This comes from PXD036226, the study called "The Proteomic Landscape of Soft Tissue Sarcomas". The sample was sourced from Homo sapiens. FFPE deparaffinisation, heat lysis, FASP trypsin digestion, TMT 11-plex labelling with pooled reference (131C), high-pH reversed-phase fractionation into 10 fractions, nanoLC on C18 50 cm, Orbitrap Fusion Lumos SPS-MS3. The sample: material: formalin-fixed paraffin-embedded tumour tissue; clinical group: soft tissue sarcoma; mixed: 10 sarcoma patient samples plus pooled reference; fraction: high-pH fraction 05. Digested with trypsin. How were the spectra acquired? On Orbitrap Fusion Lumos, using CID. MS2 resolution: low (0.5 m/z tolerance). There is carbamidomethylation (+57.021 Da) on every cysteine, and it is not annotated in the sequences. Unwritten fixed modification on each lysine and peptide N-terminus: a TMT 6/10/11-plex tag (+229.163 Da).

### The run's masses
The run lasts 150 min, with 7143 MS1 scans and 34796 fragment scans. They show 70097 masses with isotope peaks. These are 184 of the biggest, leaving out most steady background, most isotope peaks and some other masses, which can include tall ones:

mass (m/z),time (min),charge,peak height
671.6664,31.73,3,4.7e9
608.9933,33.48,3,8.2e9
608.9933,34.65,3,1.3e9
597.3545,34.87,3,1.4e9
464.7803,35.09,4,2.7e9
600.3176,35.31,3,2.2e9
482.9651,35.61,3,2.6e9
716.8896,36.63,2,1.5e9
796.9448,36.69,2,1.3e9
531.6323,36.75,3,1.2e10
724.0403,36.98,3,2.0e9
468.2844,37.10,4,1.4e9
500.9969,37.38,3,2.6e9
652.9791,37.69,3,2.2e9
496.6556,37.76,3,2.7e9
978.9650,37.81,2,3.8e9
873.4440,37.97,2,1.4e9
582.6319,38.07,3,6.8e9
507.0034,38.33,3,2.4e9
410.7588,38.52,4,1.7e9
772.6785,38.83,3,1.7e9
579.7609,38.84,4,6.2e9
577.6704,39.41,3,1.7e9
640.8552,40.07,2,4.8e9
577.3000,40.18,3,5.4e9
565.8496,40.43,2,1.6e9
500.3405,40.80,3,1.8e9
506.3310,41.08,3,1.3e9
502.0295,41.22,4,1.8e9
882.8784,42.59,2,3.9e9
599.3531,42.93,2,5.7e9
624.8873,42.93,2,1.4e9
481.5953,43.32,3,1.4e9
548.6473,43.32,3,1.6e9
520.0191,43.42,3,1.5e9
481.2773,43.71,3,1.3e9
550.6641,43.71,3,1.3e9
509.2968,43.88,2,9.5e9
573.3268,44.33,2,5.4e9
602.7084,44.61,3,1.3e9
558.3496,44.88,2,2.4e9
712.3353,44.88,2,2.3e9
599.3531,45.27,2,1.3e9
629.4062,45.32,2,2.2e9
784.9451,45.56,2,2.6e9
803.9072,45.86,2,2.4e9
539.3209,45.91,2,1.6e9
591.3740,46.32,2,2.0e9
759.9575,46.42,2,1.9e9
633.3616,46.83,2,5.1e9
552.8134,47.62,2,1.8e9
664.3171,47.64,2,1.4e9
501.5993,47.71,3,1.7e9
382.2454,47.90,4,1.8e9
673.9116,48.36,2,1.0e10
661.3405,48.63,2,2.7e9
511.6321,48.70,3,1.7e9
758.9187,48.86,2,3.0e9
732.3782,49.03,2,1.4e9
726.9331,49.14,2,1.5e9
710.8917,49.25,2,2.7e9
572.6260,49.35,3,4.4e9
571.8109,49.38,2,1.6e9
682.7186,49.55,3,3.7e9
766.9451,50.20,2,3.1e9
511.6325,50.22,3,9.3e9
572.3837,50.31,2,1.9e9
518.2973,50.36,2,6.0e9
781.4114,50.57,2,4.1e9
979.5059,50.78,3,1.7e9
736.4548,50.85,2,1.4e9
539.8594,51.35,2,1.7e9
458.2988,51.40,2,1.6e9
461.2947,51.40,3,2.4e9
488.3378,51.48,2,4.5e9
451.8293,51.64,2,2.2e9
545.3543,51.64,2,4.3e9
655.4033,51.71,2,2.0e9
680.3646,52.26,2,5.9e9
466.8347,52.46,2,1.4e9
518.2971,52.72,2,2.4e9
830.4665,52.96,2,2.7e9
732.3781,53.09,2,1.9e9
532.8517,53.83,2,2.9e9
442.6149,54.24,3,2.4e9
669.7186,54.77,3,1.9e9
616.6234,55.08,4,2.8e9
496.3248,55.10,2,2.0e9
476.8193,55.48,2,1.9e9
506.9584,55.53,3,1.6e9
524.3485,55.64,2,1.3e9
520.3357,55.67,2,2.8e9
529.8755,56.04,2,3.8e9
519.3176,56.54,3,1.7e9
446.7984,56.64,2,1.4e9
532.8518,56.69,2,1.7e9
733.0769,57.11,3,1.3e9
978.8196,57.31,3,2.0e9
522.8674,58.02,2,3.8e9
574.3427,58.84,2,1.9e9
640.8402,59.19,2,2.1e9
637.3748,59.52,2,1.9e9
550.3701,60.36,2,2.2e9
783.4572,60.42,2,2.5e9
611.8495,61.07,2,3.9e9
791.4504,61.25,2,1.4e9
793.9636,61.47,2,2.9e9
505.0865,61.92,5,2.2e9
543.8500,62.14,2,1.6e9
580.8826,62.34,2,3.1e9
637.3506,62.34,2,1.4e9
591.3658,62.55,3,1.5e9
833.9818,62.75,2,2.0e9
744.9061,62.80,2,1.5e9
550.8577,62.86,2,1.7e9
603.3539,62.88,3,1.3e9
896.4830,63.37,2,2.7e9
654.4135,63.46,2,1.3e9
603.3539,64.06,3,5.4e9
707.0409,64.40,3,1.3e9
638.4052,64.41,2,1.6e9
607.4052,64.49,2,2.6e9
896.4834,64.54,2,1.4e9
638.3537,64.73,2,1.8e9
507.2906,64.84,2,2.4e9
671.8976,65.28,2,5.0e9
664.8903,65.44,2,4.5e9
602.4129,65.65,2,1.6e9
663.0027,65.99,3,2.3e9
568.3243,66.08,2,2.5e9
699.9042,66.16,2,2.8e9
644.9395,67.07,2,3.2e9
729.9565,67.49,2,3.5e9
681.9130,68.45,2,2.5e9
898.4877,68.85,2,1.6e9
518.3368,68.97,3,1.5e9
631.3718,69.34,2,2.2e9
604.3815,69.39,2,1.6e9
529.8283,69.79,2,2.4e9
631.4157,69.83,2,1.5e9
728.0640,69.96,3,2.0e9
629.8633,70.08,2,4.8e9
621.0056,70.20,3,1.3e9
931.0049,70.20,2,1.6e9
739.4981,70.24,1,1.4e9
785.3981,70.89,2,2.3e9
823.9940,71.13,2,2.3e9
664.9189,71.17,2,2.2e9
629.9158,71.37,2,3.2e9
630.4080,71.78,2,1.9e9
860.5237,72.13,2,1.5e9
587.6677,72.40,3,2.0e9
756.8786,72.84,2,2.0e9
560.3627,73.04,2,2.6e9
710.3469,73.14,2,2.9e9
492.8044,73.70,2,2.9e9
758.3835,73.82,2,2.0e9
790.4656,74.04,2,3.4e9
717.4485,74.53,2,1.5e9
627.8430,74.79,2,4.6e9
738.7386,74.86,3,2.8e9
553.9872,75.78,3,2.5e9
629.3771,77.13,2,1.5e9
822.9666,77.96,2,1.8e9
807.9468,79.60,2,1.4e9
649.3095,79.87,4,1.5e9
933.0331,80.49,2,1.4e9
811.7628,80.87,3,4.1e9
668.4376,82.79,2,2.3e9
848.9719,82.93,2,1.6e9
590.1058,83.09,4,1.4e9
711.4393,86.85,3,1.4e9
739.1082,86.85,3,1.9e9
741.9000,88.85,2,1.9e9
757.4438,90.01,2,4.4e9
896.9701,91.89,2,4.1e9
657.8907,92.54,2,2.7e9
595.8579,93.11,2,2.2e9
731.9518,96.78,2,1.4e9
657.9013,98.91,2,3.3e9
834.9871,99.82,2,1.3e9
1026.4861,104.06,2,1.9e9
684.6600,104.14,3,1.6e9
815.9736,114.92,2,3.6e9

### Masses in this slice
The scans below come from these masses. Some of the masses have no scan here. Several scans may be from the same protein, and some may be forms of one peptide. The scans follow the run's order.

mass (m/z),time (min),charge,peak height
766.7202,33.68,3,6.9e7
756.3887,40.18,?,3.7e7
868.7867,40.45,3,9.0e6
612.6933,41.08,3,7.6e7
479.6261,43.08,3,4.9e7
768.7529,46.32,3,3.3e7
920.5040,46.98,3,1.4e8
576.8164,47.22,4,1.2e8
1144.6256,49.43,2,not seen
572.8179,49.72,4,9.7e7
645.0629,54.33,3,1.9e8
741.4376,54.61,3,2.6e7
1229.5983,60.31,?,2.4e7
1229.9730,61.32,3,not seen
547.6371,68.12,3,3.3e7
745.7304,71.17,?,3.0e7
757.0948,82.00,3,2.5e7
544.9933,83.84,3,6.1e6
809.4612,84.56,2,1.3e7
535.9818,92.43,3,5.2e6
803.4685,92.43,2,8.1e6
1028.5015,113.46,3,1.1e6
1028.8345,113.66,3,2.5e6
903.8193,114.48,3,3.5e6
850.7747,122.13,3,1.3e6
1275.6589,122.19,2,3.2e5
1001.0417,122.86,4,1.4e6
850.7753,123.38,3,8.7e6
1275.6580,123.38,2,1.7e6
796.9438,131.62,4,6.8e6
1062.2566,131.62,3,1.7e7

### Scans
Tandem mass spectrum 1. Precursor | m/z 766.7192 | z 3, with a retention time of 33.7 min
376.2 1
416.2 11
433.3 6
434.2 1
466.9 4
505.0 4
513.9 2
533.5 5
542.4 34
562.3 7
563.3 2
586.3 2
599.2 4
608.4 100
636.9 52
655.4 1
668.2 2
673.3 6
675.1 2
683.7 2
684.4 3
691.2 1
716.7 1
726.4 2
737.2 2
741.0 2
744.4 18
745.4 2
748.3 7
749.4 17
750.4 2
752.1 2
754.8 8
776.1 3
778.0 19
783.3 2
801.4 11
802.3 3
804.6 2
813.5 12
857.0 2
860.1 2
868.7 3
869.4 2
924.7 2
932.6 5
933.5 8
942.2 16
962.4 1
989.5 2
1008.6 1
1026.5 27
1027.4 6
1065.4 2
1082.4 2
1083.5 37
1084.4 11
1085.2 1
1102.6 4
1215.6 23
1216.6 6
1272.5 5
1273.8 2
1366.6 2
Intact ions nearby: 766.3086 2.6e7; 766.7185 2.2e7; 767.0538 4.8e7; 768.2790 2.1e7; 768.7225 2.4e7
Leading candidate: GEP(+15.99)GSAGPQGP(+15.99)P(+15.99)GPSGEEGK [favoured]
Source protein: Collagen alpha-2(I) chain (COL1A2, P08123), if the peptide is right
Peak identities:
* 376.2 = y1
* 433.3 = y2
* 562.3 = y3
* 748.3 = y5
* 932.6 = y7
* 466.9 = y7²⁺
* 989.5 = y8
* 1102.6 = y9
* 1215.6 = y10
* 608.4 = y10²⁺
* 1272.5 = y11
* 636.9 = y11²⁺
* 749.4 = y13²⁺
* 778.0 = y14²⁺
* 813.5 = y15²⁺
* 857.0 = y16²⁺
* 942.2 = y18²⁺
* 416.2 = b2
* 673.3 = b5
* 744.4 = b6
* 801.4 = b7
* 1026.5 = b9
* 1083.5 = b10
* 542.4 = b10²⁺
* 1366.6 = b13
* 683.7 = b13²⁺
* 776.1 = b15²⁺
* 933.5 = b18²⁺
* 434.2 = y2 isotope
* 563.3 = y3 isotope
* 745.4 = b6 isotope
* 802.3 = b7 isotope
* 1027.4 = b9 isotope
* 1084.4 = b10 isotope
* 1216.6 = y10 isotope

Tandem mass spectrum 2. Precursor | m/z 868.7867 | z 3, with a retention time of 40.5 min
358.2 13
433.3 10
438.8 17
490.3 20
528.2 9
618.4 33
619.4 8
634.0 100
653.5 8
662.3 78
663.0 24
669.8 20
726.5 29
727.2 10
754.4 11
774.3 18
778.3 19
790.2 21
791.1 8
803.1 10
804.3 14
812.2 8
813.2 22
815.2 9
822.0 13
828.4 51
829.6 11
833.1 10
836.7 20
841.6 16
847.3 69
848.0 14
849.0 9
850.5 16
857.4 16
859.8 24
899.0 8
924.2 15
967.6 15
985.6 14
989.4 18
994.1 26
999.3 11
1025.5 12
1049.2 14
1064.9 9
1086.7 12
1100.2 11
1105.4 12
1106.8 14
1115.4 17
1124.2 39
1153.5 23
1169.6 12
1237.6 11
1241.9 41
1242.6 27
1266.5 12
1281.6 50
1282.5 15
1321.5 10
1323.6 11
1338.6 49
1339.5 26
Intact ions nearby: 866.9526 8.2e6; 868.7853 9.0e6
Leading candidate: GAP(+15.99)GPDGNNGAQGPP(+15.99)GPQGVQGGK [favoured]
Source protein: Collagen alpha-2(I) chain (COL1A2, P08123), if the peptide is right
Peak identities:
* 433.3 = y2
* 490.3 = y3
* 618.4 = y4
* 774.3 = y6
* 1169.6 = y10
* 1266.5 = y11
* 634.0 = y11²⁺
* 1323.6 = y12
* 662.3 = y12²⁺
* 726.5 = y13²⁺
* 847.3 = y16²⁺
* 1124.2 = y22²⁺
* 358.2 = b2
* 1025.5 = b9
* 1153.5 = b11
* 1281.6 = b12
* 1338.6 = b13
* 669.8 = b13²⁺
* 994.1 = b20²⁺
* 1086.7 = b22²⁺
* 1049.2 = b21-H2O²⁺
* 619.4 = y4 isotope
* 1282.5 = b12 isotope
* 1339.5 = b13 isotope

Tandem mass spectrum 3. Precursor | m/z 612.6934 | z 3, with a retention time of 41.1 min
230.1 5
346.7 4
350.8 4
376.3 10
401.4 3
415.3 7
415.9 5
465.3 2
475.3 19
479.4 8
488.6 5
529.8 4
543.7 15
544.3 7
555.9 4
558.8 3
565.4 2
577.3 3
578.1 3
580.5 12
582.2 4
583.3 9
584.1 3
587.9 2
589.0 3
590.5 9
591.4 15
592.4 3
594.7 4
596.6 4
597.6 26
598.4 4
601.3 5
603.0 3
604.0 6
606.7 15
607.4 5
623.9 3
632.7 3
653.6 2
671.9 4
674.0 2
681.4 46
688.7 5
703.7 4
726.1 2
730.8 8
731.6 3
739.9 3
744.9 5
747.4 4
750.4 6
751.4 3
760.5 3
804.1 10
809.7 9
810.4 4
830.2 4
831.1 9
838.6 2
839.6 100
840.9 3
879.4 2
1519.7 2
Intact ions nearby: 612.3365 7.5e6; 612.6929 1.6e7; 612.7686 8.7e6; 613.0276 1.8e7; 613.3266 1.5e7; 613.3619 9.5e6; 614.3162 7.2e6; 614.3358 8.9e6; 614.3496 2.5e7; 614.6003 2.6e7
Leading candidate: LKEQECDVK [secure]
Source protein: Arginase-1 (ARG1, P05089)
Peak identities:
* 376.3 = y1
* 475.3 = y2
* 590.5 = y3
* 750.4 = y4
* 879.4 = y5
* 747.4 = y8²⁺
* 350.8 = b2²⁺
* 415.3 = b3²⁺
* 479.4 = b4²⁺
* 543.7 = b5²⁺
* 623.9 = b6²⁺
* 681.4 = b7²⁺
* 730.8 = b8²⁺
* 606.7 = parent-H2O³⁺
* 751.4 = y4 isotope

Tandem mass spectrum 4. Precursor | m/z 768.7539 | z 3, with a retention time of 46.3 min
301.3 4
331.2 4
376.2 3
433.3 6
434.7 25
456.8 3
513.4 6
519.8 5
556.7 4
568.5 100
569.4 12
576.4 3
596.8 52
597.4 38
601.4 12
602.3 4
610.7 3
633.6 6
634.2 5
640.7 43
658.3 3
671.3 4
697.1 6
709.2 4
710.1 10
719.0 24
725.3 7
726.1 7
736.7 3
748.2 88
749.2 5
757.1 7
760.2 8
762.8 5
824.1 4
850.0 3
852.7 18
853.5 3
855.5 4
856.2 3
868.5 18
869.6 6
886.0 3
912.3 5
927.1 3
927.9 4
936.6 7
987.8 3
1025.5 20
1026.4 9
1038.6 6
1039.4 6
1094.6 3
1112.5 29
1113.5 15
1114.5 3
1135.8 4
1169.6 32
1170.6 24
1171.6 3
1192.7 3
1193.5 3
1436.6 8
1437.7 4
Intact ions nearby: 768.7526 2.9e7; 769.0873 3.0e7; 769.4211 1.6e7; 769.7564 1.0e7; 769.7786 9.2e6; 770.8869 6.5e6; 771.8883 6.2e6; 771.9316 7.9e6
Leading candidate: TGP(+15.99)P(+15.99)GPSGISGPP(+15.99)GPP(+15.99)GPAGK [uncertain]; alternatively TGPP(+15.99)GP(+15.99)SGISGPP(+15.99)GPP(+15.99)GPAGK [outside chance]
Source protein: Collagen alpha-2(I) chain (COL1A2, P08123), if the peptide is right
Peak identities, assuming the first:
* 376.2 = y1
* 433.3 = y2
* 601.4 = y4
* 301.3 = y4²⁺
* 658.3 = y5
* 868.5 = y7
* 434.7 = y7²⁺
* 1038.6 = y9
* 519.8 = y9²⁺
* 568.5 = y10²⁺
* 1192.7 = y11
* 596.8 = y11²⁺
* 640.7 = y12²⁺
* 725.3 = y14²⁺
* 331.2 = b1
* 671.3 = b5
* 855.5 = b7
* 912.3 = b8
* 1025.5 = b9
* 1112.5 = b10
* 556.7 = b10²⁺
* 1169.6 = b11
* 1436.6 = b14
* 719.0 = b14²⁺
* 852.7 = b17²⁺
* 936.6 = b19²⁺
* 1094.6 = b10-H2O
* 576.4 = b11-H2O²⁺
* 710.1 = b14-H2O²⁺
* 602.3 = y4 isotope
* 869.6 = y7 isotope
* 1026.4 = b9 isotope
* 1113.5 = b10 isotope
* 1170.6 = b11 isotope
* 1437.7 = b14 isotope

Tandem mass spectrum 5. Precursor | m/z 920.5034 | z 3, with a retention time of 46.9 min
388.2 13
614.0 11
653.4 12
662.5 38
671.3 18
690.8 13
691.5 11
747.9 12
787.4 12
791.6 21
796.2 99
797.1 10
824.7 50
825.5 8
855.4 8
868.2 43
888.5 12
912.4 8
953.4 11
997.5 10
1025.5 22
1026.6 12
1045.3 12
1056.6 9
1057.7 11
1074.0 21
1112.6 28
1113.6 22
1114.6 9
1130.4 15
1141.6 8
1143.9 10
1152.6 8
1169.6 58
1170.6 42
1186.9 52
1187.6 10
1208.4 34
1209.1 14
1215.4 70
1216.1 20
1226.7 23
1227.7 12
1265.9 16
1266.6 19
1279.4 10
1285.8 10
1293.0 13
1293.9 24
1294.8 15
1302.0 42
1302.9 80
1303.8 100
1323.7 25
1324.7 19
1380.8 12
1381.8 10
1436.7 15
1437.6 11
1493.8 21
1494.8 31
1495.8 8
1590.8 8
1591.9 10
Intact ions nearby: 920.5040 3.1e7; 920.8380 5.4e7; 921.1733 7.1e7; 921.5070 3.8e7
Leading candidate: TGP(+15.99)P(+15.99)GPSGISGPP(+15.99)GPP(+15.99)GPAGKEGLR [favoured]
Source protein: Collagen alpha-2(I) chain (COL1A2, P08123), if the peptide is right
Peak identities:
* 888.5 = y6
* 1056.6 = y8
* 1113.6 = y9
* 1226.7 = y10
* 614.0 = y10²⁺
* 1323.7 = y11
* 662.5 = y11²⁺
* 1380.8 = y12
* 1493.8 = y13
* 1590.8 = y14
* 796.2 = y14²⁺
* 824.7 = y15²⁺
* 868.2 = y16²⁺
* 953.4 = y18²⁺
* 1045.3 = y20²⁺
* 1074.0 = y21²⁺
* 1130.4 = y22²⁺
* 1186.9 = y23²⁺
* 791.6 = y23³⁺
* 1215.4 = y24²⁺
* 388.2 = b2
* 671.3 = b5
* 855.4 = b7
* 912.4 = b8
* 1025.5 = b9
* 1112.6 = b10
* 1169.6 = b11
* 1266.6 = b12
* 1436.7 = b14
* 1143.9 = b21²⁺
* 1208.4 = b22²⁺
* 1293.0 = b24²⁺
* 1152.6 = b11-NH3
* 997.5 = a9
* 1141.6 = a11
* 690.8 = y12²⁺ or b13²⁺
* 747.9 = y13²⁺ or y22-H2O³⁺
* 1026.6 = b9 isotope
* 1114.6 = y9 isotope
* 1170.6 = b11 isotope
* 1227.7 = y10 isotope
* 1324.7 = y11 isotope
* 1381.8 = y12 isotope
* 1437.6 = b14 isotope
* 1591.9 = y14 isotope

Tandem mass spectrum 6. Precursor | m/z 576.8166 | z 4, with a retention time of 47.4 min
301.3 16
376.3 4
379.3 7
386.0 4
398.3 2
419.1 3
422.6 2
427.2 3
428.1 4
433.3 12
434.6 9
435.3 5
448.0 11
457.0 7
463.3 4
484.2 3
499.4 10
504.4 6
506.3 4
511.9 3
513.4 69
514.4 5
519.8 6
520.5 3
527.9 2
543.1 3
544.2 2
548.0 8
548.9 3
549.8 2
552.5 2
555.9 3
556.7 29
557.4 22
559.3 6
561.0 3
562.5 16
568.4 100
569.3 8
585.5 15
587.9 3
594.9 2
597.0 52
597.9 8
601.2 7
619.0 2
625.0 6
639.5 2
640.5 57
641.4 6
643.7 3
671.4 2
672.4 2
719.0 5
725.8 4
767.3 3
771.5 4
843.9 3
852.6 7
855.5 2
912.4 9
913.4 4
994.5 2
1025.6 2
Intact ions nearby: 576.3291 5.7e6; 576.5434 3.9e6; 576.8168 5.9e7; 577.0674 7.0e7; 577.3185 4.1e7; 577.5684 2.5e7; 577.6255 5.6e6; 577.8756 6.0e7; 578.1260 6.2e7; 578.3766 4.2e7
Leading candidate: TGP(+15.99)P(+15.99)GPSGISGPP(+15.99)GPP(+15.99)GPAGK [uncertain]; alternatively TGPP(+15.99)GP(+15.99)SGISGPP(+15.99)GPP(+15.99)GPAGK [outside chance]
Source protein: Collagen alpha-2(I) chain (COL1A2, P08123), if the peptide is right
Peak identities, assuming the first:
* 376.3 = y1
* 433.3 = y2
* 504.4 = y3
* 301.3 = y4²⁺
* 771.5 = y6
* 434.6 = y7²⁺
* 568.4 = y10²⁺
* 597.0 = y11²⁺
* 640.5 = y12²⁺
* 671.4 = b5
* 855.5 = b7
* 912.4 = b8
* 1025.6 = b9
* 513.4 = b9²⁺
* 556.7 = b10²⁺
* 585.5 = b11²⁺
* 913.4 = b8 isotope

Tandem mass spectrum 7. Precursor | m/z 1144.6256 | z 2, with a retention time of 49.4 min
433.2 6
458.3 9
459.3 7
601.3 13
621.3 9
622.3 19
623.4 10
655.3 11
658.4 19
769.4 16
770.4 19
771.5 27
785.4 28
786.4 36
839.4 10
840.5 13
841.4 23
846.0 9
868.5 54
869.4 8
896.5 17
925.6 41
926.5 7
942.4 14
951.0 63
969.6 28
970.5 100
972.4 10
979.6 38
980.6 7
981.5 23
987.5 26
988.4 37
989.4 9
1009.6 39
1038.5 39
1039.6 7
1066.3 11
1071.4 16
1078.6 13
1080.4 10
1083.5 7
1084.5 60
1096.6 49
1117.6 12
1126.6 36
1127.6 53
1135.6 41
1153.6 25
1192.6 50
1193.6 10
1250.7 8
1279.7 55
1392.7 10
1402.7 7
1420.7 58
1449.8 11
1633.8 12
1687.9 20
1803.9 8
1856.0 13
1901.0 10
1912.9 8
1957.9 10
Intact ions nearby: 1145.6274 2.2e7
Leading candidate: TGPP(+15.99)GPSGISGPP(+15.99)GPP(+15.99)GPAGK [probable]
Source protein: Collagen alpha-2(I) chain (COL1A2, P08123)
Peak identities:
* 433.2 = y2
* 601.3 = y4
* 658.4 = y5
* 771.5 = y6
* 868.5 = y7
* 925.6 = y8
* 1038.5 = y9
* 1192.6 = y11
* 1279.7 = y12
* 1392.7 = y13
* 1449.8 = y14
* 769.4 = y15²⁺
* 1633.8 = y16
* 846.0 = y17²⁺
* 1803.9 = y18
* 1901.0 = y19
* 951.0 = y19²⁺
* 1957.9 = y20
* 979.6 = y20²⁺
* 655.3 = b5
* 839.4 = b7
* 896.5 = b8
* 1009.6 = b9
* 1096.6 = b10
* 1153.6 = b11
* 1250.7 = b12
* 1420.7 = b14
* 1687.9 = b17
* 1856.0 = b19
* 1912.9 = b20
* 1117.6 = y10-H2O
* 970.5 = y20-H2O²⁺
* 1078.6 = b10-H2O
* 1402.7 = b14-H2O
* 981.5 = a9
* 869.4 = y7 isotope
* 926.5 = y8 isotope
* 1039.6 = y9 isotope
* 1193.6 = y11 isotope

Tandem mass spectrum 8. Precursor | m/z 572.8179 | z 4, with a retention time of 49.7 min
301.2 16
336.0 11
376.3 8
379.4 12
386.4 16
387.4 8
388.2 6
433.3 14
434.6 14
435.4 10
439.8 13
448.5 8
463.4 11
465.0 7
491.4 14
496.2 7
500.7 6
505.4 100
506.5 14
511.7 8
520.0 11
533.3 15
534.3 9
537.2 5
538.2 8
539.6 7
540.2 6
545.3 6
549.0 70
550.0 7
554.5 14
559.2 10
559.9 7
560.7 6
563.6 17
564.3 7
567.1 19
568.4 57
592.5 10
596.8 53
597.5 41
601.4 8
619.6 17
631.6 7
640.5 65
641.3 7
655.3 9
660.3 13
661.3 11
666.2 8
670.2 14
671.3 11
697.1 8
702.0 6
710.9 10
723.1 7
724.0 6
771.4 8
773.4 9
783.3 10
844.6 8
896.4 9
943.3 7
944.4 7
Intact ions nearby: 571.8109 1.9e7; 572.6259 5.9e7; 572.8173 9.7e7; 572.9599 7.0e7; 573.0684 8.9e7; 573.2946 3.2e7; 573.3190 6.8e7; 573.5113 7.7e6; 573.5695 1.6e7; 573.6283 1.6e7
The same neutral mass as scan 7, at another charge and at about the same time. Recurring here: scan 7's b5, b8, y2, y4 and y6.
Leading candidate: TGPP(+15.99)GPSGISGPP(+15.99)GPP(+15.99)GPAGK [uncertain]; alternatively TGPP(+15.99)GPSGISGP(+15.99)PGPP(+15.99)GPAGK [outside chance]
Source protein: Collagen alpha-2(I) chain (COL1A2, P08123), if the peptide is right
Peak identities, assuming the first:
* 376.3 = y1
* 433.3 = y2
* 601.4 = y4
* 301.2 = y4²⁺
* 771.4 = y6
* 386.4 = y6²⁺
* 463.4 = y8²⁺
* 520.0 = y9²⁺
* 596.8 = y11²⁺
* 640.5 = y12²⁺
* 697.1 = y13²⁺
* 655.3 = b5
* 896.4 = b8
* 505.4 = b9²⁺
* 549.0 = b10²⁺
* 710.9 = b14²⁺
* 844.6 = b17²⁺
* 702.0 = b14-H2O²⁺

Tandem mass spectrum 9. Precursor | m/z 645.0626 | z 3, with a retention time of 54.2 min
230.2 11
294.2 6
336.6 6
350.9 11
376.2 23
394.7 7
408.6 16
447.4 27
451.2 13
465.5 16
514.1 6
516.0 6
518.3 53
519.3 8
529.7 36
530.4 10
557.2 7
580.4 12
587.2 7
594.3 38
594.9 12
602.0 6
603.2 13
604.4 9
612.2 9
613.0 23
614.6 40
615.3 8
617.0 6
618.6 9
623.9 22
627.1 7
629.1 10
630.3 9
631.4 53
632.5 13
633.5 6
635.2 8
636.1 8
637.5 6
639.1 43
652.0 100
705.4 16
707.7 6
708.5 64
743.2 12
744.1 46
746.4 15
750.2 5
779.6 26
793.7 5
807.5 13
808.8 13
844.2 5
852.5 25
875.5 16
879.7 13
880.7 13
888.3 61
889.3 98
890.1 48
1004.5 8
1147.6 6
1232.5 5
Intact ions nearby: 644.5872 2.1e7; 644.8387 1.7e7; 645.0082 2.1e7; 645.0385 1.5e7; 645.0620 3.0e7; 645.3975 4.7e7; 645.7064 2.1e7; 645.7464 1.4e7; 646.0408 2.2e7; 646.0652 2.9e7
Leading candidate: none found

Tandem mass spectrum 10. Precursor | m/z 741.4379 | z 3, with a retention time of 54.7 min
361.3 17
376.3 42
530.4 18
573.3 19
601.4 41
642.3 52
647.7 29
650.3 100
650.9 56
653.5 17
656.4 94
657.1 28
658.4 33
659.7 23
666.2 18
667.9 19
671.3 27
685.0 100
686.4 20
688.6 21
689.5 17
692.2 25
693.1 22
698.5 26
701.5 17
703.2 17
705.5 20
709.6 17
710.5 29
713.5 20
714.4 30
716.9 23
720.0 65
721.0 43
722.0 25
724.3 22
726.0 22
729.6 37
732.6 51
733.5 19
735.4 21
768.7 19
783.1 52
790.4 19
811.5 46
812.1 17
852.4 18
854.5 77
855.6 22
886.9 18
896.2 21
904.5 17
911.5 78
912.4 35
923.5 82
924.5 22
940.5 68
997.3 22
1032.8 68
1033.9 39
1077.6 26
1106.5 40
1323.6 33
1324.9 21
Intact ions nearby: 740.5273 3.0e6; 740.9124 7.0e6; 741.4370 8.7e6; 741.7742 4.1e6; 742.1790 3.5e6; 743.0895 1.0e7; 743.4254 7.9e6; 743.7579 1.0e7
Leading candidate: IGPVGAAGAPGPHGPVGPAGK [secure]
Source protein: Collagen alpha-2(I) chain (COL1A2, P08123)
Peak identities:
* 376.3 = y1
* 601.4 = y4
* 658.4 = y5
* 854.5 = y7
* 911.5 = y8
* 573.3 = y10²⁺
* 650.3 = y12²⁺
* 686.4 = y13²⁺
* 714.4 = y14²⁺
* 940.5 = y20²⁺
* 653.5 = b5
* 852.4 = b8
* 923.5 = b9
* 1077.6 = b11
* 656.4 = b13²⁺
* 685.0 = b14²⁺
* 783.1 = b16²⁺
* 811.5 = b17²⁺
* 530.4 = b11-H2O²⁺
* 735.4 = parent-H2O³⁺
* 855.6 = y7 isotope
* 912.4 = y8 isotope
* 924.5 = b9 isotope

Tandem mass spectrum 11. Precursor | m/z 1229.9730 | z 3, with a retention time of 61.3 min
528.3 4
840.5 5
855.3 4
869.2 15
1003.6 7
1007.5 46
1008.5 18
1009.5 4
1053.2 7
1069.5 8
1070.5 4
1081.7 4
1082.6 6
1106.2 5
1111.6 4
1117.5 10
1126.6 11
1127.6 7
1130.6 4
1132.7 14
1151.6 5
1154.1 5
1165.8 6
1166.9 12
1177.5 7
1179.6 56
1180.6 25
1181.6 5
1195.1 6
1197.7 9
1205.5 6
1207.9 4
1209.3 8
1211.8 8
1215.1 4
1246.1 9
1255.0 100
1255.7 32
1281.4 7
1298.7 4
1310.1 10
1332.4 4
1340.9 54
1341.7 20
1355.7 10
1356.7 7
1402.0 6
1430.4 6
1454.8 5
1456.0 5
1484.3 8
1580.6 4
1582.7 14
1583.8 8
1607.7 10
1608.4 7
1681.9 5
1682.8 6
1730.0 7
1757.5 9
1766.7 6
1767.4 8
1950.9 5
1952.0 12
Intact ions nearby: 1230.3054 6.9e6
Leading candidate: GPSGP(+15.99)P(+15.99)GPDGNKGEP(+15.99)GVVGAVGTAGPSGPSGLP(+15.99)GER [outside chance]; alternatively GPSGPP(+15.99)GP(+15.99)DGNKGEP(+15.99)GVVGAVGTAGPSGPSGLP(+15.99)GER [outside chance]
Source protein: Collagen alpha-2(I) chain (COL1A2, P08123), if the peptide is right
Peak identities, assuming the first:
* 1069.5 = y11
* 1126.6 = y12
* 1197.7 = y13
* 1298.7 = y14
* 1355.7 = y15
* 1454.8 = y16
* 1582.7 = y18
* 1681.9 = y19
* 1950.9 = y22
* 528.3 = b4
* 1117.5 = b20²⁺
* 1166.9 = b21²⁺
* 1246.1 = b23²⁺
* 1310.1 = b25²⁺
* 1607.7 = b32²⁺
* 1757.5 = b35²⁺
* 1179.6 = y13-H2O
* 1177.5 = b11-NH3
* 1070.5 = y11 isotope
* 1127.6 = y12 isotope
* 1180.6 = y13-H2O isotope
* 1356.7 = y15 isotope
* 1456.0 = y16 isotope
* 1583.8 = y18 isotope
* 1682.8 = y19 isotope

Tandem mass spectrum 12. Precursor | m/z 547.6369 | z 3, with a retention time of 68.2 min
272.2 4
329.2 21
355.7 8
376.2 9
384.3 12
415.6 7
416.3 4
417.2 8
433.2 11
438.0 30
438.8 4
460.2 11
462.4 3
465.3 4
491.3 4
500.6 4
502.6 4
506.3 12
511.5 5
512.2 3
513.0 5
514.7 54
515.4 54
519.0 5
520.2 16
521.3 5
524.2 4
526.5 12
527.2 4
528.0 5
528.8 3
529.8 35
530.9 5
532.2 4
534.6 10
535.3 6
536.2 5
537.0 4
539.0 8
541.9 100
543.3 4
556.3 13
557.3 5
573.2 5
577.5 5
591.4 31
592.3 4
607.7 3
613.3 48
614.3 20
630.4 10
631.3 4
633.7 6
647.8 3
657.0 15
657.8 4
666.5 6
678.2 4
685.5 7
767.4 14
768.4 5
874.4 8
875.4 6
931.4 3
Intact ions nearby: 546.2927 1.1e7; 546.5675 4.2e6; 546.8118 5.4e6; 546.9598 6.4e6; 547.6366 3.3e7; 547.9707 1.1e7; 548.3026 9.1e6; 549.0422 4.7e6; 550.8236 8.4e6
Leading candidate: GVGLGPGPM(+15.99)GLMGPR [secure]
Source protein: Collagen alpha-2(I) chain (COL1A2, P08123)
Peak identities:
* 272.2 = y2
* 329.2 = y3
* 460.2 = y4
* 630.4 = y6
* 874.4 = y8
* 438.0 = y8²⁺
* 931.4 = y9
* 514.7 = y10²⁺
* 543.3 = y11²⁺
* 556.3 = b4
* 613.3 = b5
* 767.4 = b7
* 384.3 = b7²⁺
* 433.2 = b8²⁺
* 506.3 = b9²⁺
* 591.4 = b11²⁺
* 657.0 = b12²⁺
* 541.9 = parent-H2O³⁺
* 557.3 = b4 isotope
* 614.3 = b5 isotope
* 631.3 = y6 isotope
* 768.4 = b7 isotope

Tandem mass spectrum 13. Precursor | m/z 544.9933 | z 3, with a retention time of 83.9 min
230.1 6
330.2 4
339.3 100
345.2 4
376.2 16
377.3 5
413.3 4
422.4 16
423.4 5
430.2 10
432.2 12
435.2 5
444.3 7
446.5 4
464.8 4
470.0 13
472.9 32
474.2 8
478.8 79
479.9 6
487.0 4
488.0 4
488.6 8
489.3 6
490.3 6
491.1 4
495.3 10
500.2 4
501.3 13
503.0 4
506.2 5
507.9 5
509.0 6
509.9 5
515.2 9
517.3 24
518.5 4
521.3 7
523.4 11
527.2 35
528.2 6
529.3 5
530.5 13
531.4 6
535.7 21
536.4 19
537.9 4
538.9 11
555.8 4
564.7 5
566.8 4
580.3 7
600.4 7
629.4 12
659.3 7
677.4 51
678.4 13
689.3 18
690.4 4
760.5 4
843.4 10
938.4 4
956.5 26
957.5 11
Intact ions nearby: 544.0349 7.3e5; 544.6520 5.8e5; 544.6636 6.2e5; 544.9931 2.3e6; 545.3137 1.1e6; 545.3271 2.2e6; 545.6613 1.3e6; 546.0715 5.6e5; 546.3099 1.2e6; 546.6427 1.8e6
Leading candidate: GFPGTPGLPGFK [secure]
Source protein: Collagen alpha-2(I) chain (COL1A2, P08123)
Peak identities:
* 376.2 = y1
* 580.3 = y3
* 677.4 = y4
* 339.3 = y4²⁺
* 472.9 = y7²⁺
* 600.4 = y10²⁺
* 689.3 = b5
* 843.4 = b7
* 422.4 = b7²⁺
* 956.5 = b8
* 478.8 = b8²⁺
* 527.2 = b9²⁺
* 555.8 = b10²⁺
* 629.4 = b11²⁺
* 470.0 = b8-H2O²⁺
* 523.4 = y8²⁺ or y2
* 538.9 = parent-H2O³⁺
* 377.3 = y1 isotope
* 678.4 = y4 isotope
* 690.4 = b5 isotope
* 957.5 = b8 isotope

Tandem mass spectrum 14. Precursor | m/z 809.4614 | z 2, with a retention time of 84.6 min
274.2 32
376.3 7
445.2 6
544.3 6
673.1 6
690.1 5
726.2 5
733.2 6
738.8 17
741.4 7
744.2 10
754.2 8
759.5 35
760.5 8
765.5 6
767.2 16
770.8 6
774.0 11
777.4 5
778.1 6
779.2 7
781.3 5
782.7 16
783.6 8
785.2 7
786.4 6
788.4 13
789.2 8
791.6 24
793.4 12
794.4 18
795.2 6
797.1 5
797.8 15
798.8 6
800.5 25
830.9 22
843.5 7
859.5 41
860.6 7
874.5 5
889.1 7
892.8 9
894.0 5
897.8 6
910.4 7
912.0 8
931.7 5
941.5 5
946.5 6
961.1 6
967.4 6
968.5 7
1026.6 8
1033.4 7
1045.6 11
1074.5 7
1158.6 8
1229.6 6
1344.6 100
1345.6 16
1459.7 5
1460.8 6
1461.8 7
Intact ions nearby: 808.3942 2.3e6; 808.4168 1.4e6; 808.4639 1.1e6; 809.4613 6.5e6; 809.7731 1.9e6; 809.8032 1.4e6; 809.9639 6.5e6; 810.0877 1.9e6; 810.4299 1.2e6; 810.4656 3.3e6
Leading candidate: AGSVSLDSVLADVR [secure]
Source protein: Formin-like protein 1 (FMNL1, O95466)
Peak identities:
* 274.2 = y2
* 759.5 = y7
* 874.5 = y8
* 1074.5 = y10
* 445.2 = b3
* 544.3 = b4
* 859.5 = b7
* 946.5 = b8
* 1045.6 = b9
* 1158.6 = b10
* 1229.6 = b11
* 1344.6 = b12
* 741.4 = y7-H2O
* 800.5 = parent-H2O²⁺
* 760.5 = y7 isotope
* 860.6 = b7 isotope
* 1345.6 = b12 isotope

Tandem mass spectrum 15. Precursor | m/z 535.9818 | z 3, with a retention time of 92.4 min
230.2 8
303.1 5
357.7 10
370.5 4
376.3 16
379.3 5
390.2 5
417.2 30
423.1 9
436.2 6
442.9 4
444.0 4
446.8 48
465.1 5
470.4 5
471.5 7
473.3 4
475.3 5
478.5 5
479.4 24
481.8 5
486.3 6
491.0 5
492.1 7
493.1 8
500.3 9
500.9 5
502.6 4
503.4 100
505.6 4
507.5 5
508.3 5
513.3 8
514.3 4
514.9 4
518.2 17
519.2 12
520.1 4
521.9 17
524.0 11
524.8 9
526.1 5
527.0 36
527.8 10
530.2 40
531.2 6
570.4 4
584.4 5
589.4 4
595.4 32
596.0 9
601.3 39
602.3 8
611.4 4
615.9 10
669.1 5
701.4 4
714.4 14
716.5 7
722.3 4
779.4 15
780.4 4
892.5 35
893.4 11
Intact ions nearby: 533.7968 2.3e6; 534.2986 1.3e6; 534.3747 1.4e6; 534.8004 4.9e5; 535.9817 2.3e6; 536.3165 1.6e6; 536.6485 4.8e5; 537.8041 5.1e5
Leading candidate: TN(+0.98)YLGLLAINQR [probable]
Source protein: Eosinophil peroxidase (EPX, P11678)
Peak identities:
* 303.1 = y2
* 417.2 = y3
* 530.2 = y4
* 601.3 = y5
* 714.4 = y6
* 357.7 = y6²⁺
* 442.9 = y8²⁺
* 722.3 = b4
* 779.4 = b5
* 892.5 = b6
* 446.8 = b6²⁺
* 503.4 = b7²⁺
* 595.4 = b9²⁺
* 716.5 = b11²⁺
* 513.3 = y4-NH3
* 531.2 = y4 isotope
* 602.3 = y5 isotope
* 780.4 = b5 isotope
* 893.4 = b6 isotope

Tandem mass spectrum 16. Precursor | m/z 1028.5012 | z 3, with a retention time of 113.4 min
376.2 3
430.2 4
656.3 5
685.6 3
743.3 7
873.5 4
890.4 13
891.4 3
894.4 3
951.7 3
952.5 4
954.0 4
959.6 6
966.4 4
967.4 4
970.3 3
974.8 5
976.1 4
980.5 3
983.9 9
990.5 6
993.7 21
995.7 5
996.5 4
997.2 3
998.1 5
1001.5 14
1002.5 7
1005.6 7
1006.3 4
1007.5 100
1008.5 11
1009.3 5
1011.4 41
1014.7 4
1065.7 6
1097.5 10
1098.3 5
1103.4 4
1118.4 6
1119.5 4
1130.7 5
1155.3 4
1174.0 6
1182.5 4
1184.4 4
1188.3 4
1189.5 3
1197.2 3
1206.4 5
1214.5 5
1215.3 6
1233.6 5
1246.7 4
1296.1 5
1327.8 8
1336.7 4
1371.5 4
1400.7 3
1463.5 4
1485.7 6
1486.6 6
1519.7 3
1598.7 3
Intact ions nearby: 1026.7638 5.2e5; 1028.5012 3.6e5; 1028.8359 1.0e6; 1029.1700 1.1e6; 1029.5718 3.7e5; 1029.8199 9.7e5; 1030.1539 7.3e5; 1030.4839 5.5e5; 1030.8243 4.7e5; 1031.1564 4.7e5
Leading candidate: ALM(+15.99)FMQWGQFIDHDLDFSPESPAR [uncertain]; alternatively ALMFM(+15.99)QWGQFIDHDLDFSPESPAR [outside chance]
Source protein: Eosinophil peroxidase (EPX, P11678)
Peak identities, assuming the first:
* 430.2 = y4
* 656.3 = y6
* 890.4 = y8
* 1005.6 = y9
* 1233.6 = y11
* 967.4 = b6
* 983.9 = b14²⁺
* 1097.5 = b16²⁺
* 1214.5 = b18²⁺
* 1327.8 = b20²⁺
* 891.4 = y8 isotope

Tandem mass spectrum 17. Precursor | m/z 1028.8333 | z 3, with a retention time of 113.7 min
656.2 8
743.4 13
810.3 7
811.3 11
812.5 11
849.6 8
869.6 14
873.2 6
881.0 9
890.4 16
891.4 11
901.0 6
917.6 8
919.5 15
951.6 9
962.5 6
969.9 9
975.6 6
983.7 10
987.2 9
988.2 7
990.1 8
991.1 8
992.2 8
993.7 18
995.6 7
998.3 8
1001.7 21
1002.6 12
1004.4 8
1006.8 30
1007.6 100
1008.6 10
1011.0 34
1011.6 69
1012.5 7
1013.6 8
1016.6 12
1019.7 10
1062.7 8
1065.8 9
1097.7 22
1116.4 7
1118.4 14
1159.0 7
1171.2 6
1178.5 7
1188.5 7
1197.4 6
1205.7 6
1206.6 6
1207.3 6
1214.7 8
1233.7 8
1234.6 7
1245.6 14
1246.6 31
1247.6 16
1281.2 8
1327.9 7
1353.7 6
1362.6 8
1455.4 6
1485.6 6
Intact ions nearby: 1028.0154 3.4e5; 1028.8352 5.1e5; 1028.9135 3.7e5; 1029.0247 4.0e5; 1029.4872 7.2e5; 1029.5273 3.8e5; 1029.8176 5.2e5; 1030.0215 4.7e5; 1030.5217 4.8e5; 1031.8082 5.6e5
Leading candidate: ALM(+15.99)FMQWGQFIDHDLDFSPESPAR selected as M+1 [uncertain]; alternatively ALMFM(+15.99)QWGQFIDHDLDFSPESPAR selected as M+1 [outside chance]
Source protein: Eosinophil peroxidase (EPX, P11678), if the peptide is right
Peak identities, assuming the first:
* 656.2 = y6
* 890.4 = y8
* 1118.4 = y10
* 1233.7 = y11
* 1188.5 = y20²⁺
* 983.7 = b14²⁺
* 1097.7 = b16²⁺
* 1171.2 = b17²⁺
* 1214.7 = b18²⁺
* 811.3 = a5
* 743.4 = y7 or y13²⁺
* 891.4 = y8 isotope
* 1234.6 = y11 isotope

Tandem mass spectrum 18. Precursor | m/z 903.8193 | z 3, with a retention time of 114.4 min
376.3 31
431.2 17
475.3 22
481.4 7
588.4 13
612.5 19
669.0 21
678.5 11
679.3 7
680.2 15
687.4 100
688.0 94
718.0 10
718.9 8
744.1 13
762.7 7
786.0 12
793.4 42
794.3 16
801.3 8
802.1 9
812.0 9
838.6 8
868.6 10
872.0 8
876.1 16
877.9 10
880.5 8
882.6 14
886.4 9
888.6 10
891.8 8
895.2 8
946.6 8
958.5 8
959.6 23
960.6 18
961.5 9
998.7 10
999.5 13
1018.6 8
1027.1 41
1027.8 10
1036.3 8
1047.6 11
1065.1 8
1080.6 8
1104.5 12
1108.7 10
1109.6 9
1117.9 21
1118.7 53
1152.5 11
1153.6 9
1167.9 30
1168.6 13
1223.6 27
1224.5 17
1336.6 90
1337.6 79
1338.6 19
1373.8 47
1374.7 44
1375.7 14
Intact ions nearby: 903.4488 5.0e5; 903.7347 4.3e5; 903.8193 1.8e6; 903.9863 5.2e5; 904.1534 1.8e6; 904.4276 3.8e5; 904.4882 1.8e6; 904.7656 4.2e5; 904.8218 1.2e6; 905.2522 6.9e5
Leading candidate: DYGDLPFADIPNDSPFQIVK [secure]
Source protein: Arginase-1 (ARG1, P05089)
Peak identities:
* 376.3 = y1
* 475.3 = y2
* 588.4 = y3
* 960.6 = y6
* 1047.6 = y7
* 1373.8 = y10
* 687.4 = y10²⁺
* 744.1 = y11²⁺
* 801.3 = y12²⁺
* 680.2 = b4
* 793.4 = b5
* 1108.7 = b8
* 1223.6 = b9
* 1336.6 = b10
* 669.0 = b10²⁺
* 1117.9 = b18²⁺
* 1167.9 = b19²⁺
* 678.5 = y10-H2O²⁺
* 1080.6 = a8
* 794.3 = b5 isotope
* 961.5 = y6 isotope
* 1224.5 = b9 isotope
* 1337.6 = b10 isotope
* 1374.7 = y10 isotope

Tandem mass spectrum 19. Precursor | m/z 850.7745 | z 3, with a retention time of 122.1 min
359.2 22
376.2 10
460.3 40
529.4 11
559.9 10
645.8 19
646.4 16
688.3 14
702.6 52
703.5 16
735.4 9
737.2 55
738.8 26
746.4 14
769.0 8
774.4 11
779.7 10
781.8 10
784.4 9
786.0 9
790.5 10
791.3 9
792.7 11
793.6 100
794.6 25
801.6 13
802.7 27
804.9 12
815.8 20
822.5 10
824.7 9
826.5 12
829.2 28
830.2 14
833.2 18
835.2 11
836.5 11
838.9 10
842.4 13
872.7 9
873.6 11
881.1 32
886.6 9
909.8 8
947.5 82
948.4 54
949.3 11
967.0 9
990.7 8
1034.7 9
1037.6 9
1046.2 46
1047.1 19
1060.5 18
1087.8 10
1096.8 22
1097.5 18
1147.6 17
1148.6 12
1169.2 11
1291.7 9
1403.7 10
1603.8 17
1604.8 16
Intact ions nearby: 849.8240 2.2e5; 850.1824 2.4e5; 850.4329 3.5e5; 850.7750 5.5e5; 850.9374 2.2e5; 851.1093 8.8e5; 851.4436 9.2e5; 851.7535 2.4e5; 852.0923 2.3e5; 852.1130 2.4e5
Leading candidate: WLPAEYEDGLSLPFGWTPSR [secure]
Source protein: Eosinophil peroxidase (EPX, P11678)
Peak identities:
* 359.2 = y3
* 460.3 = y4
* 646.4 = y5
* 947.5 = y8
* 1060.5 = y9
* 1147.6 = y10
* 781.8 = y14²⁺
* 529.4 = b2
* 826.5 = b5
* 1403.7 = b10
* 702.6 = b10²⁺
* 746.4 = b11²⁺
* 1603.8 = b12
* 802.7 = b12²⁺
* 1046.2 = b16²⁺
* 1096.8 = b17²⁺
* 737.2 = b11-H2O²⁺
* 793.6 = b12-H2O²⁺
* 948.4 = y8 isotope
* 1148.6 = y10 isotope
* 1604.8 = b12 isotope

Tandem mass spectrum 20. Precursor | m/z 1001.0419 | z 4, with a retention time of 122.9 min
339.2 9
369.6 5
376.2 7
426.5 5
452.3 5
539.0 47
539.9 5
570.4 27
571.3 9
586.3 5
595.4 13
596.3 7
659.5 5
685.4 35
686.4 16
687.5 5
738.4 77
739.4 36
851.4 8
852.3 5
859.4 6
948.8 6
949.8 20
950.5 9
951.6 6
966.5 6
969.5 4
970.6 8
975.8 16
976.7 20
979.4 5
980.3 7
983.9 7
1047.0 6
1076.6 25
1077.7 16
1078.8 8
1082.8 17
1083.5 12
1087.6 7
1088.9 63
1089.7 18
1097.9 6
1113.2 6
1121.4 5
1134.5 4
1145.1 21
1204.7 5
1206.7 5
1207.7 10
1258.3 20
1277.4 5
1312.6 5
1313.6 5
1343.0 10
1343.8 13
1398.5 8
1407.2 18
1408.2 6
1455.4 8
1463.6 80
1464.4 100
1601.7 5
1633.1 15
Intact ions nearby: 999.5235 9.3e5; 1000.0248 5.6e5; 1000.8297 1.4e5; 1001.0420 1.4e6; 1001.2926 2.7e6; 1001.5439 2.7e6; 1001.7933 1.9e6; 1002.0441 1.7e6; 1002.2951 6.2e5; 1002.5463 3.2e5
Leading candidate: AGEVVPPAMYQFSQYVCQQTGLQIPQLPAPPK [probable]
Source protein: MICOS complex subunit MIC13 (MICOS13, Q5XKP0)
Peak identities:
* 376.2 = y1
* 570.4 = y3
* 738.4 = y5
* 851.4 = y6
* 426.5 = y6²⁺
* 979.4 = y7
* 1076.6 = y8
* 539.0 = y8²⁺
* 595.4 = y9²⁺
* 659.5 = y10²⁺
* 586.3 = b4
* 685.4 = b5
* 950.5 = b8
* 1343.0 = b22²⁺
* 1463.6 = b24²⁺
* 571.3 = y3 isotope
* 686.4 = b5 isotope
* 739.4 = y5 isotope
* 852.3 = y6 isotope
* 951.6 = b8 isotope
* 1077.7 = y8 isotope

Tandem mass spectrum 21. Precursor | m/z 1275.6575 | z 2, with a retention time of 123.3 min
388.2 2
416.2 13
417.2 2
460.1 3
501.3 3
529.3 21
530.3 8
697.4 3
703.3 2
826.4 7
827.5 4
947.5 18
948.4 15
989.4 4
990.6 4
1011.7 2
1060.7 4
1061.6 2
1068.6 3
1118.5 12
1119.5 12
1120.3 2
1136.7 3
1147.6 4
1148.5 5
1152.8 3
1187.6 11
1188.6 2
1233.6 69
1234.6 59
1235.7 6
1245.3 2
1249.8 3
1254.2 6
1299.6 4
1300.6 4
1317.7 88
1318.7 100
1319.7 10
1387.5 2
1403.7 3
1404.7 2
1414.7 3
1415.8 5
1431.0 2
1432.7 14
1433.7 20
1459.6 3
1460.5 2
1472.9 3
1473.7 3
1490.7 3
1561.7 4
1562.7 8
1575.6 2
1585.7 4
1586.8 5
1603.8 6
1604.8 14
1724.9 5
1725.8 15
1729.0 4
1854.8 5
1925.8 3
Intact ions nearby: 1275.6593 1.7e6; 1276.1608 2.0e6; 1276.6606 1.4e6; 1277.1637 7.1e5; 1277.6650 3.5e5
The same neutral mass as scan 19, at another charge. The peaks in common include that scan's b2, b5, b10, b12, y8, y9 and y10.
Leading candidate: WLPAEYEDGLSLPFGWTPSR [secure]
Source protein: Eosinophil peroxidase (EPX, P11678)
Peak identities:
* 703.3 = y6
* 947.5 = y8
* 1060.7 = y9
* 1147.6 = y10
* 1317.7 = y12
* 1432.7 = y13
* 1561.7 = y14
* 1724.9 = y15
* 416.2 = b1
* 529.3 = b2
* 697.4 = b4
* 826.4 = b5
* 989.4 = b6
* 1118.5 = b7
* 1233.6 = b8
* 1403.7 = b10
* 1490.7 = b11
* 1603.8 = b12
* 1299.6 = y12-H2O
* 1300.6 = y12-NH3
* 1414.7 = y13-H2O
* 1415.8 = y13-NH3
* 1473.7 = b11-NH3
* 1586.8 = b12-NH3
* 388.2 = a1
* 501.3 = a2
* 417.2 = b1 isotope
* 530.3 = b2 isotope
* 827.5 = b5 isotope
* 1061.6 = y9 isotope
* 1234.6 = b8 isotope
* 1404.7 = b10 isotope

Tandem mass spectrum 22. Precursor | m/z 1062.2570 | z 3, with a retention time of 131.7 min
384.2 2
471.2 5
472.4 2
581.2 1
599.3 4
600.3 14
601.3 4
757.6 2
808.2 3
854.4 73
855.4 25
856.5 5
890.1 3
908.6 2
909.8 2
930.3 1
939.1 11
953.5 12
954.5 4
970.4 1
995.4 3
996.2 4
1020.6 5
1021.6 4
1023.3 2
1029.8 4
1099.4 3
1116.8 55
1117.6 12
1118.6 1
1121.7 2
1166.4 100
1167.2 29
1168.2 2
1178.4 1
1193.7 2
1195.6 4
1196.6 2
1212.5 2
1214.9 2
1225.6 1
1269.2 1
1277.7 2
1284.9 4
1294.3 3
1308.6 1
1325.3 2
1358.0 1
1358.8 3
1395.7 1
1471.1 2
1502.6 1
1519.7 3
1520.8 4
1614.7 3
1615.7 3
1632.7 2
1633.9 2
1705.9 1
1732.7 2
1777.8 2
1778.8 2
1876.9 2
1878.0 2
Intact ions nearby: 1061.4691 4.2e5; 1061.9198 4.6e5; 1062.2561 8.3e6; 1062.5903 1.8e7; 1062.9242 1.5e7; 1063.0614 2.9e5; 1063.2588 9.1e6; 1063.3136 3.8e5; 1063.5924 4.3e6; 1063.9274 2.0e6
Leading candidate: LAWPPLLTADSGYYVLELVPSAQPGAAR [secure]
Source protein: von Willebrand factor A domain-containing protein 1 (VWA1, Q6PCB0)
Peak identities:
* 471.2 = y5
* 599.3 = y6
* 854.4 = y9
* 953.5 = y10
* 1195.6 = y12
* 600.3 = b3
* 1020.6 = b7
* 1121.7 = b8
* 1614.7 = b13
* 1777.8 = b14
* 939.1 = b15²⁺
* 995.4 = b16²⁺
* 1116.8 = b18²⁺
* 1166.4 = b19²⁺
* 1214.9 = b20²⁺
* 472.4 = y5 isotope
* 601.3 = b3 isotope
* 855.4 = y9 isotope
* 954.5 = y10 isotope
* 1196.6 = y12 isotope
* 1615.7 = b13 isotope
* 1778.8 = b14 isotope

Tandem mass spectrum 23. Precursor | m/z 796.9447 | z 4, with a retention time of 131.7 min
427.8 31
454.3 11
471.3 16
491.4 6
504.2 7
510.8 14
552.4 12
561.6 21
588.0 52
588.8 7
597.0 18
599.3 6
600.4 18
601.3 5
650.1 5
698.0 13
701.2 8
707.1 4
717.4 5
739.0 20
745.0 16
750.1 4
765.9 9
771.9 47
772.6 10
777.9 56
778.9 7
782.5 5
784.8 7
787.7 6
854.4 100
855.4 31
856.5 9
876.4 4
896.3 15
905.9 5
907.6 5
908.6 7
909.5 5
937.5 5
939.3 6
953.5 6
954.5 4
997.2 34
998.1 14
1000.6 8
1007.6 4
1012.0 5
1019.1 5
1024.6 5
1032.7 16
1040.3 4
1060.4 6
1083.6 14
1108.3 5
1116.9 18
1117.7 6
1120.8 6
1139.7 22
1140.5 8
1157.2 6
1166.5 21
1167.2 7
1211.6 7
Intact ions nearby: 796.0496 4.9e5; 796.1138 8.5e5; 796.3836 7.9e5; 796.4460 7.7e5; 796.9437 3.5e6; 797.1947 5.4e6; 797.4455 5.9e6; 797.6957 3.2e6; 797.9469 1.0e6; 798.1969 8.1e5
Same neutral mass as scan 22, in a different charge state and at about the same time. The peaks in common include that scan's b3, b18²⁺, b19²⁺, y5, y6, y9 and y10.
Leading candidate: LAWPPLLTADSGYYVLELVPSAQPGAAR [probable]
Source protein: von Willebrand factor A domain-containing protein 1 (VWA1, Q6PCB0)
Peak identities:
* 471.3 = y5
* 599.3 = y6
* 854.4 = y9
* 427.8 = y9²⁺
* 953.5 = y10
* 896.3 = y17²⁺
* 997.2 = y19²⁺
* 1032.7 = y20²⁺
* 1139.7 = y22²⁺
* 600.4 = b3
* 907.6 = b6
* 561.6 = b8²⁺
* 597.0 = b9²⁺
* 698.0 = b11²⁺
* 1116.9 = b18²⁺
* 1166.5 = b19²⁺
* 454.3 = y5-NH3 or b6²⁺
* 601.3 = b3 isotope
* 855.4 = y9 isotope
* 954.5 = y10 isotope

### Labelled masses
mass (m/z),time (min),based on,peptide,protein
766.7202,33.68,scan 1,GEP(+15.99)GSAGPQGP(+15.99)P(+15.99)GPSGEEGK (uncertain),"COL1A2, if the peptide is right"
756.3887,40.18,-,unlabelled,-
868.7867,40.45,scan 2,GAP(+15.99)GPDGNNGAQGPP(+15.99)GPQGVQGGK (uncertain),"COL1A2, if the peptide is right"
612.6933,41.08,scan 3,LKEQECDVK,ARG1
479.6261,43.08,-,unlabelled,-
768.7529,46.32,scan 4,TGP(+15.99)P(+15.99)GPSGISGPP(+15.99)GPP(+15.99)GPAGK (uncertain),"COL1A2, if the peptide is right"
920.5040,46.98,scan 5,TGP(+15.99)P(+15.99)GPSGISGPP(+15.99)GPP(+15.99)GPAGKEGLR (uncertain),"COL1A2, if the peptide is right"
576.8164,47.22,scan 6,TGP(+15.99)P(+15.99)GPSGISGPP(+15.99)GPP(+15.99)GPAGK (uncertain),"COL1A2, if the peptide is right"
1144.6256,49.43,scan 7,TGPP(+15.99)GPSGISGPP(+15.99)GPP(+15.99)GPAGK,COL1A2
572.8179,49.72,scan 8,TGPP(+15.99)GPSGISGPP(+15.99)GPP(+15.99)GPAGK (uncertain),"COL1A2, if the peptide is right"
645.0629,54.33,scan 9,unlabelled,-
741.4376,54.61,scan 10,IGPVGAAGAPGPHGPVGPAGK,COL1A2
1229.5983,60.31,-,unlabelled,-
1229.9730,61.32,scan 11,GPSGP(+15.99)P(+15.99)GPDGNKGEP(+15.99)GVVGAVGTAGPSGPSGLP(+15.99)GER (only a guess),"COL1A2, if the peptide is right"
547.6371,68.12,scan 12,GVGLGPGPM(+15.99)GLMGPR,COL1A2
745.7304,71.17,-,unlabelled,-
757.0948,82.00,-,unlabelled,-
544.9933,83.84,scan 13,GFPGTPGLPGFK,COL1A2
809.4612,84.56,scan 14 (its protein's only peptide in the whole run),AGSVSLDSVLADVR,FMNL1 (rests on one peptide)
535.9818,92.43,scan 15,TN(+0.98)YLGLLAINQR,EPX
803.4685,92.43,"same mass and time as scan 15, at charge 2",TN(+0.98)YLGLLAINQR,EPX
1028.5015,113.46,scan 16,ALM(+15.99)FMQWGQFIDHDLDFSPESPAR (site uncertain),EPX
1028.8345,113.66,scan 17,ALM(+15.99)FMQWGQFIDHDLDFSPESPAR selected as M+1 (only a guess),"EPX, if the peptide is right"
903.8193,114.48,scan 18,DYGDLPFADIPNDSPFQIVK,ARG1
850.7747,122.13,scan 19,WLPAEYEDGLSLPFGWTPSR,EPX
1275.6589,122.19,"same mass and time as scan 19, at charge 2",WLPAEYEDGLSLPFGWTPSR,EPX
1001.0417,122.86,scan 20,AGEVVPPAMYQFSQYVCQQTGLQIPQLPAPPK,MICOS13
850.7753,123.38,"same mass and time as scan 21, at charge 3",WLPAEYEDGLSLPFGWTPSR,EPX
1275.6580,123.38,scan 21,WLPAEYEDGLSLPFGWTPSR,EPX
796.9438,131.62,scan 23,LAWPPLLTADSGYYVLELVPSAQPGAAR,VWA1
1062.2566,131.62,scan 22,LAWPPLLTADSGYYVLELVPSAQPGAAR,VWA1

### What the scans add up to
- Scans 3 and 18: 2 peptides of Arginase-1 (ARG1, P05089). These scans cover residues 40-68 of its 322 residues.
- Scans 7, 10, 12 and 13: 4 peptides of Collagen alpha-2(I) chain (COL1A2, P08123). These scans cover residues 85-99, 166-177, 795-815 and 954-974 of its 1366 residues. Scans 1, 2, 4, 5, 6, 8 and 11 may belong here too.
- Scans 15, 16, 19 and 21: 3 peptides of Eosinophil peroxidase (EPX, P11678). These scans cover residues 170-189, 221-244 and 329-340 of its 715 residues. Scan 17 may belong here too.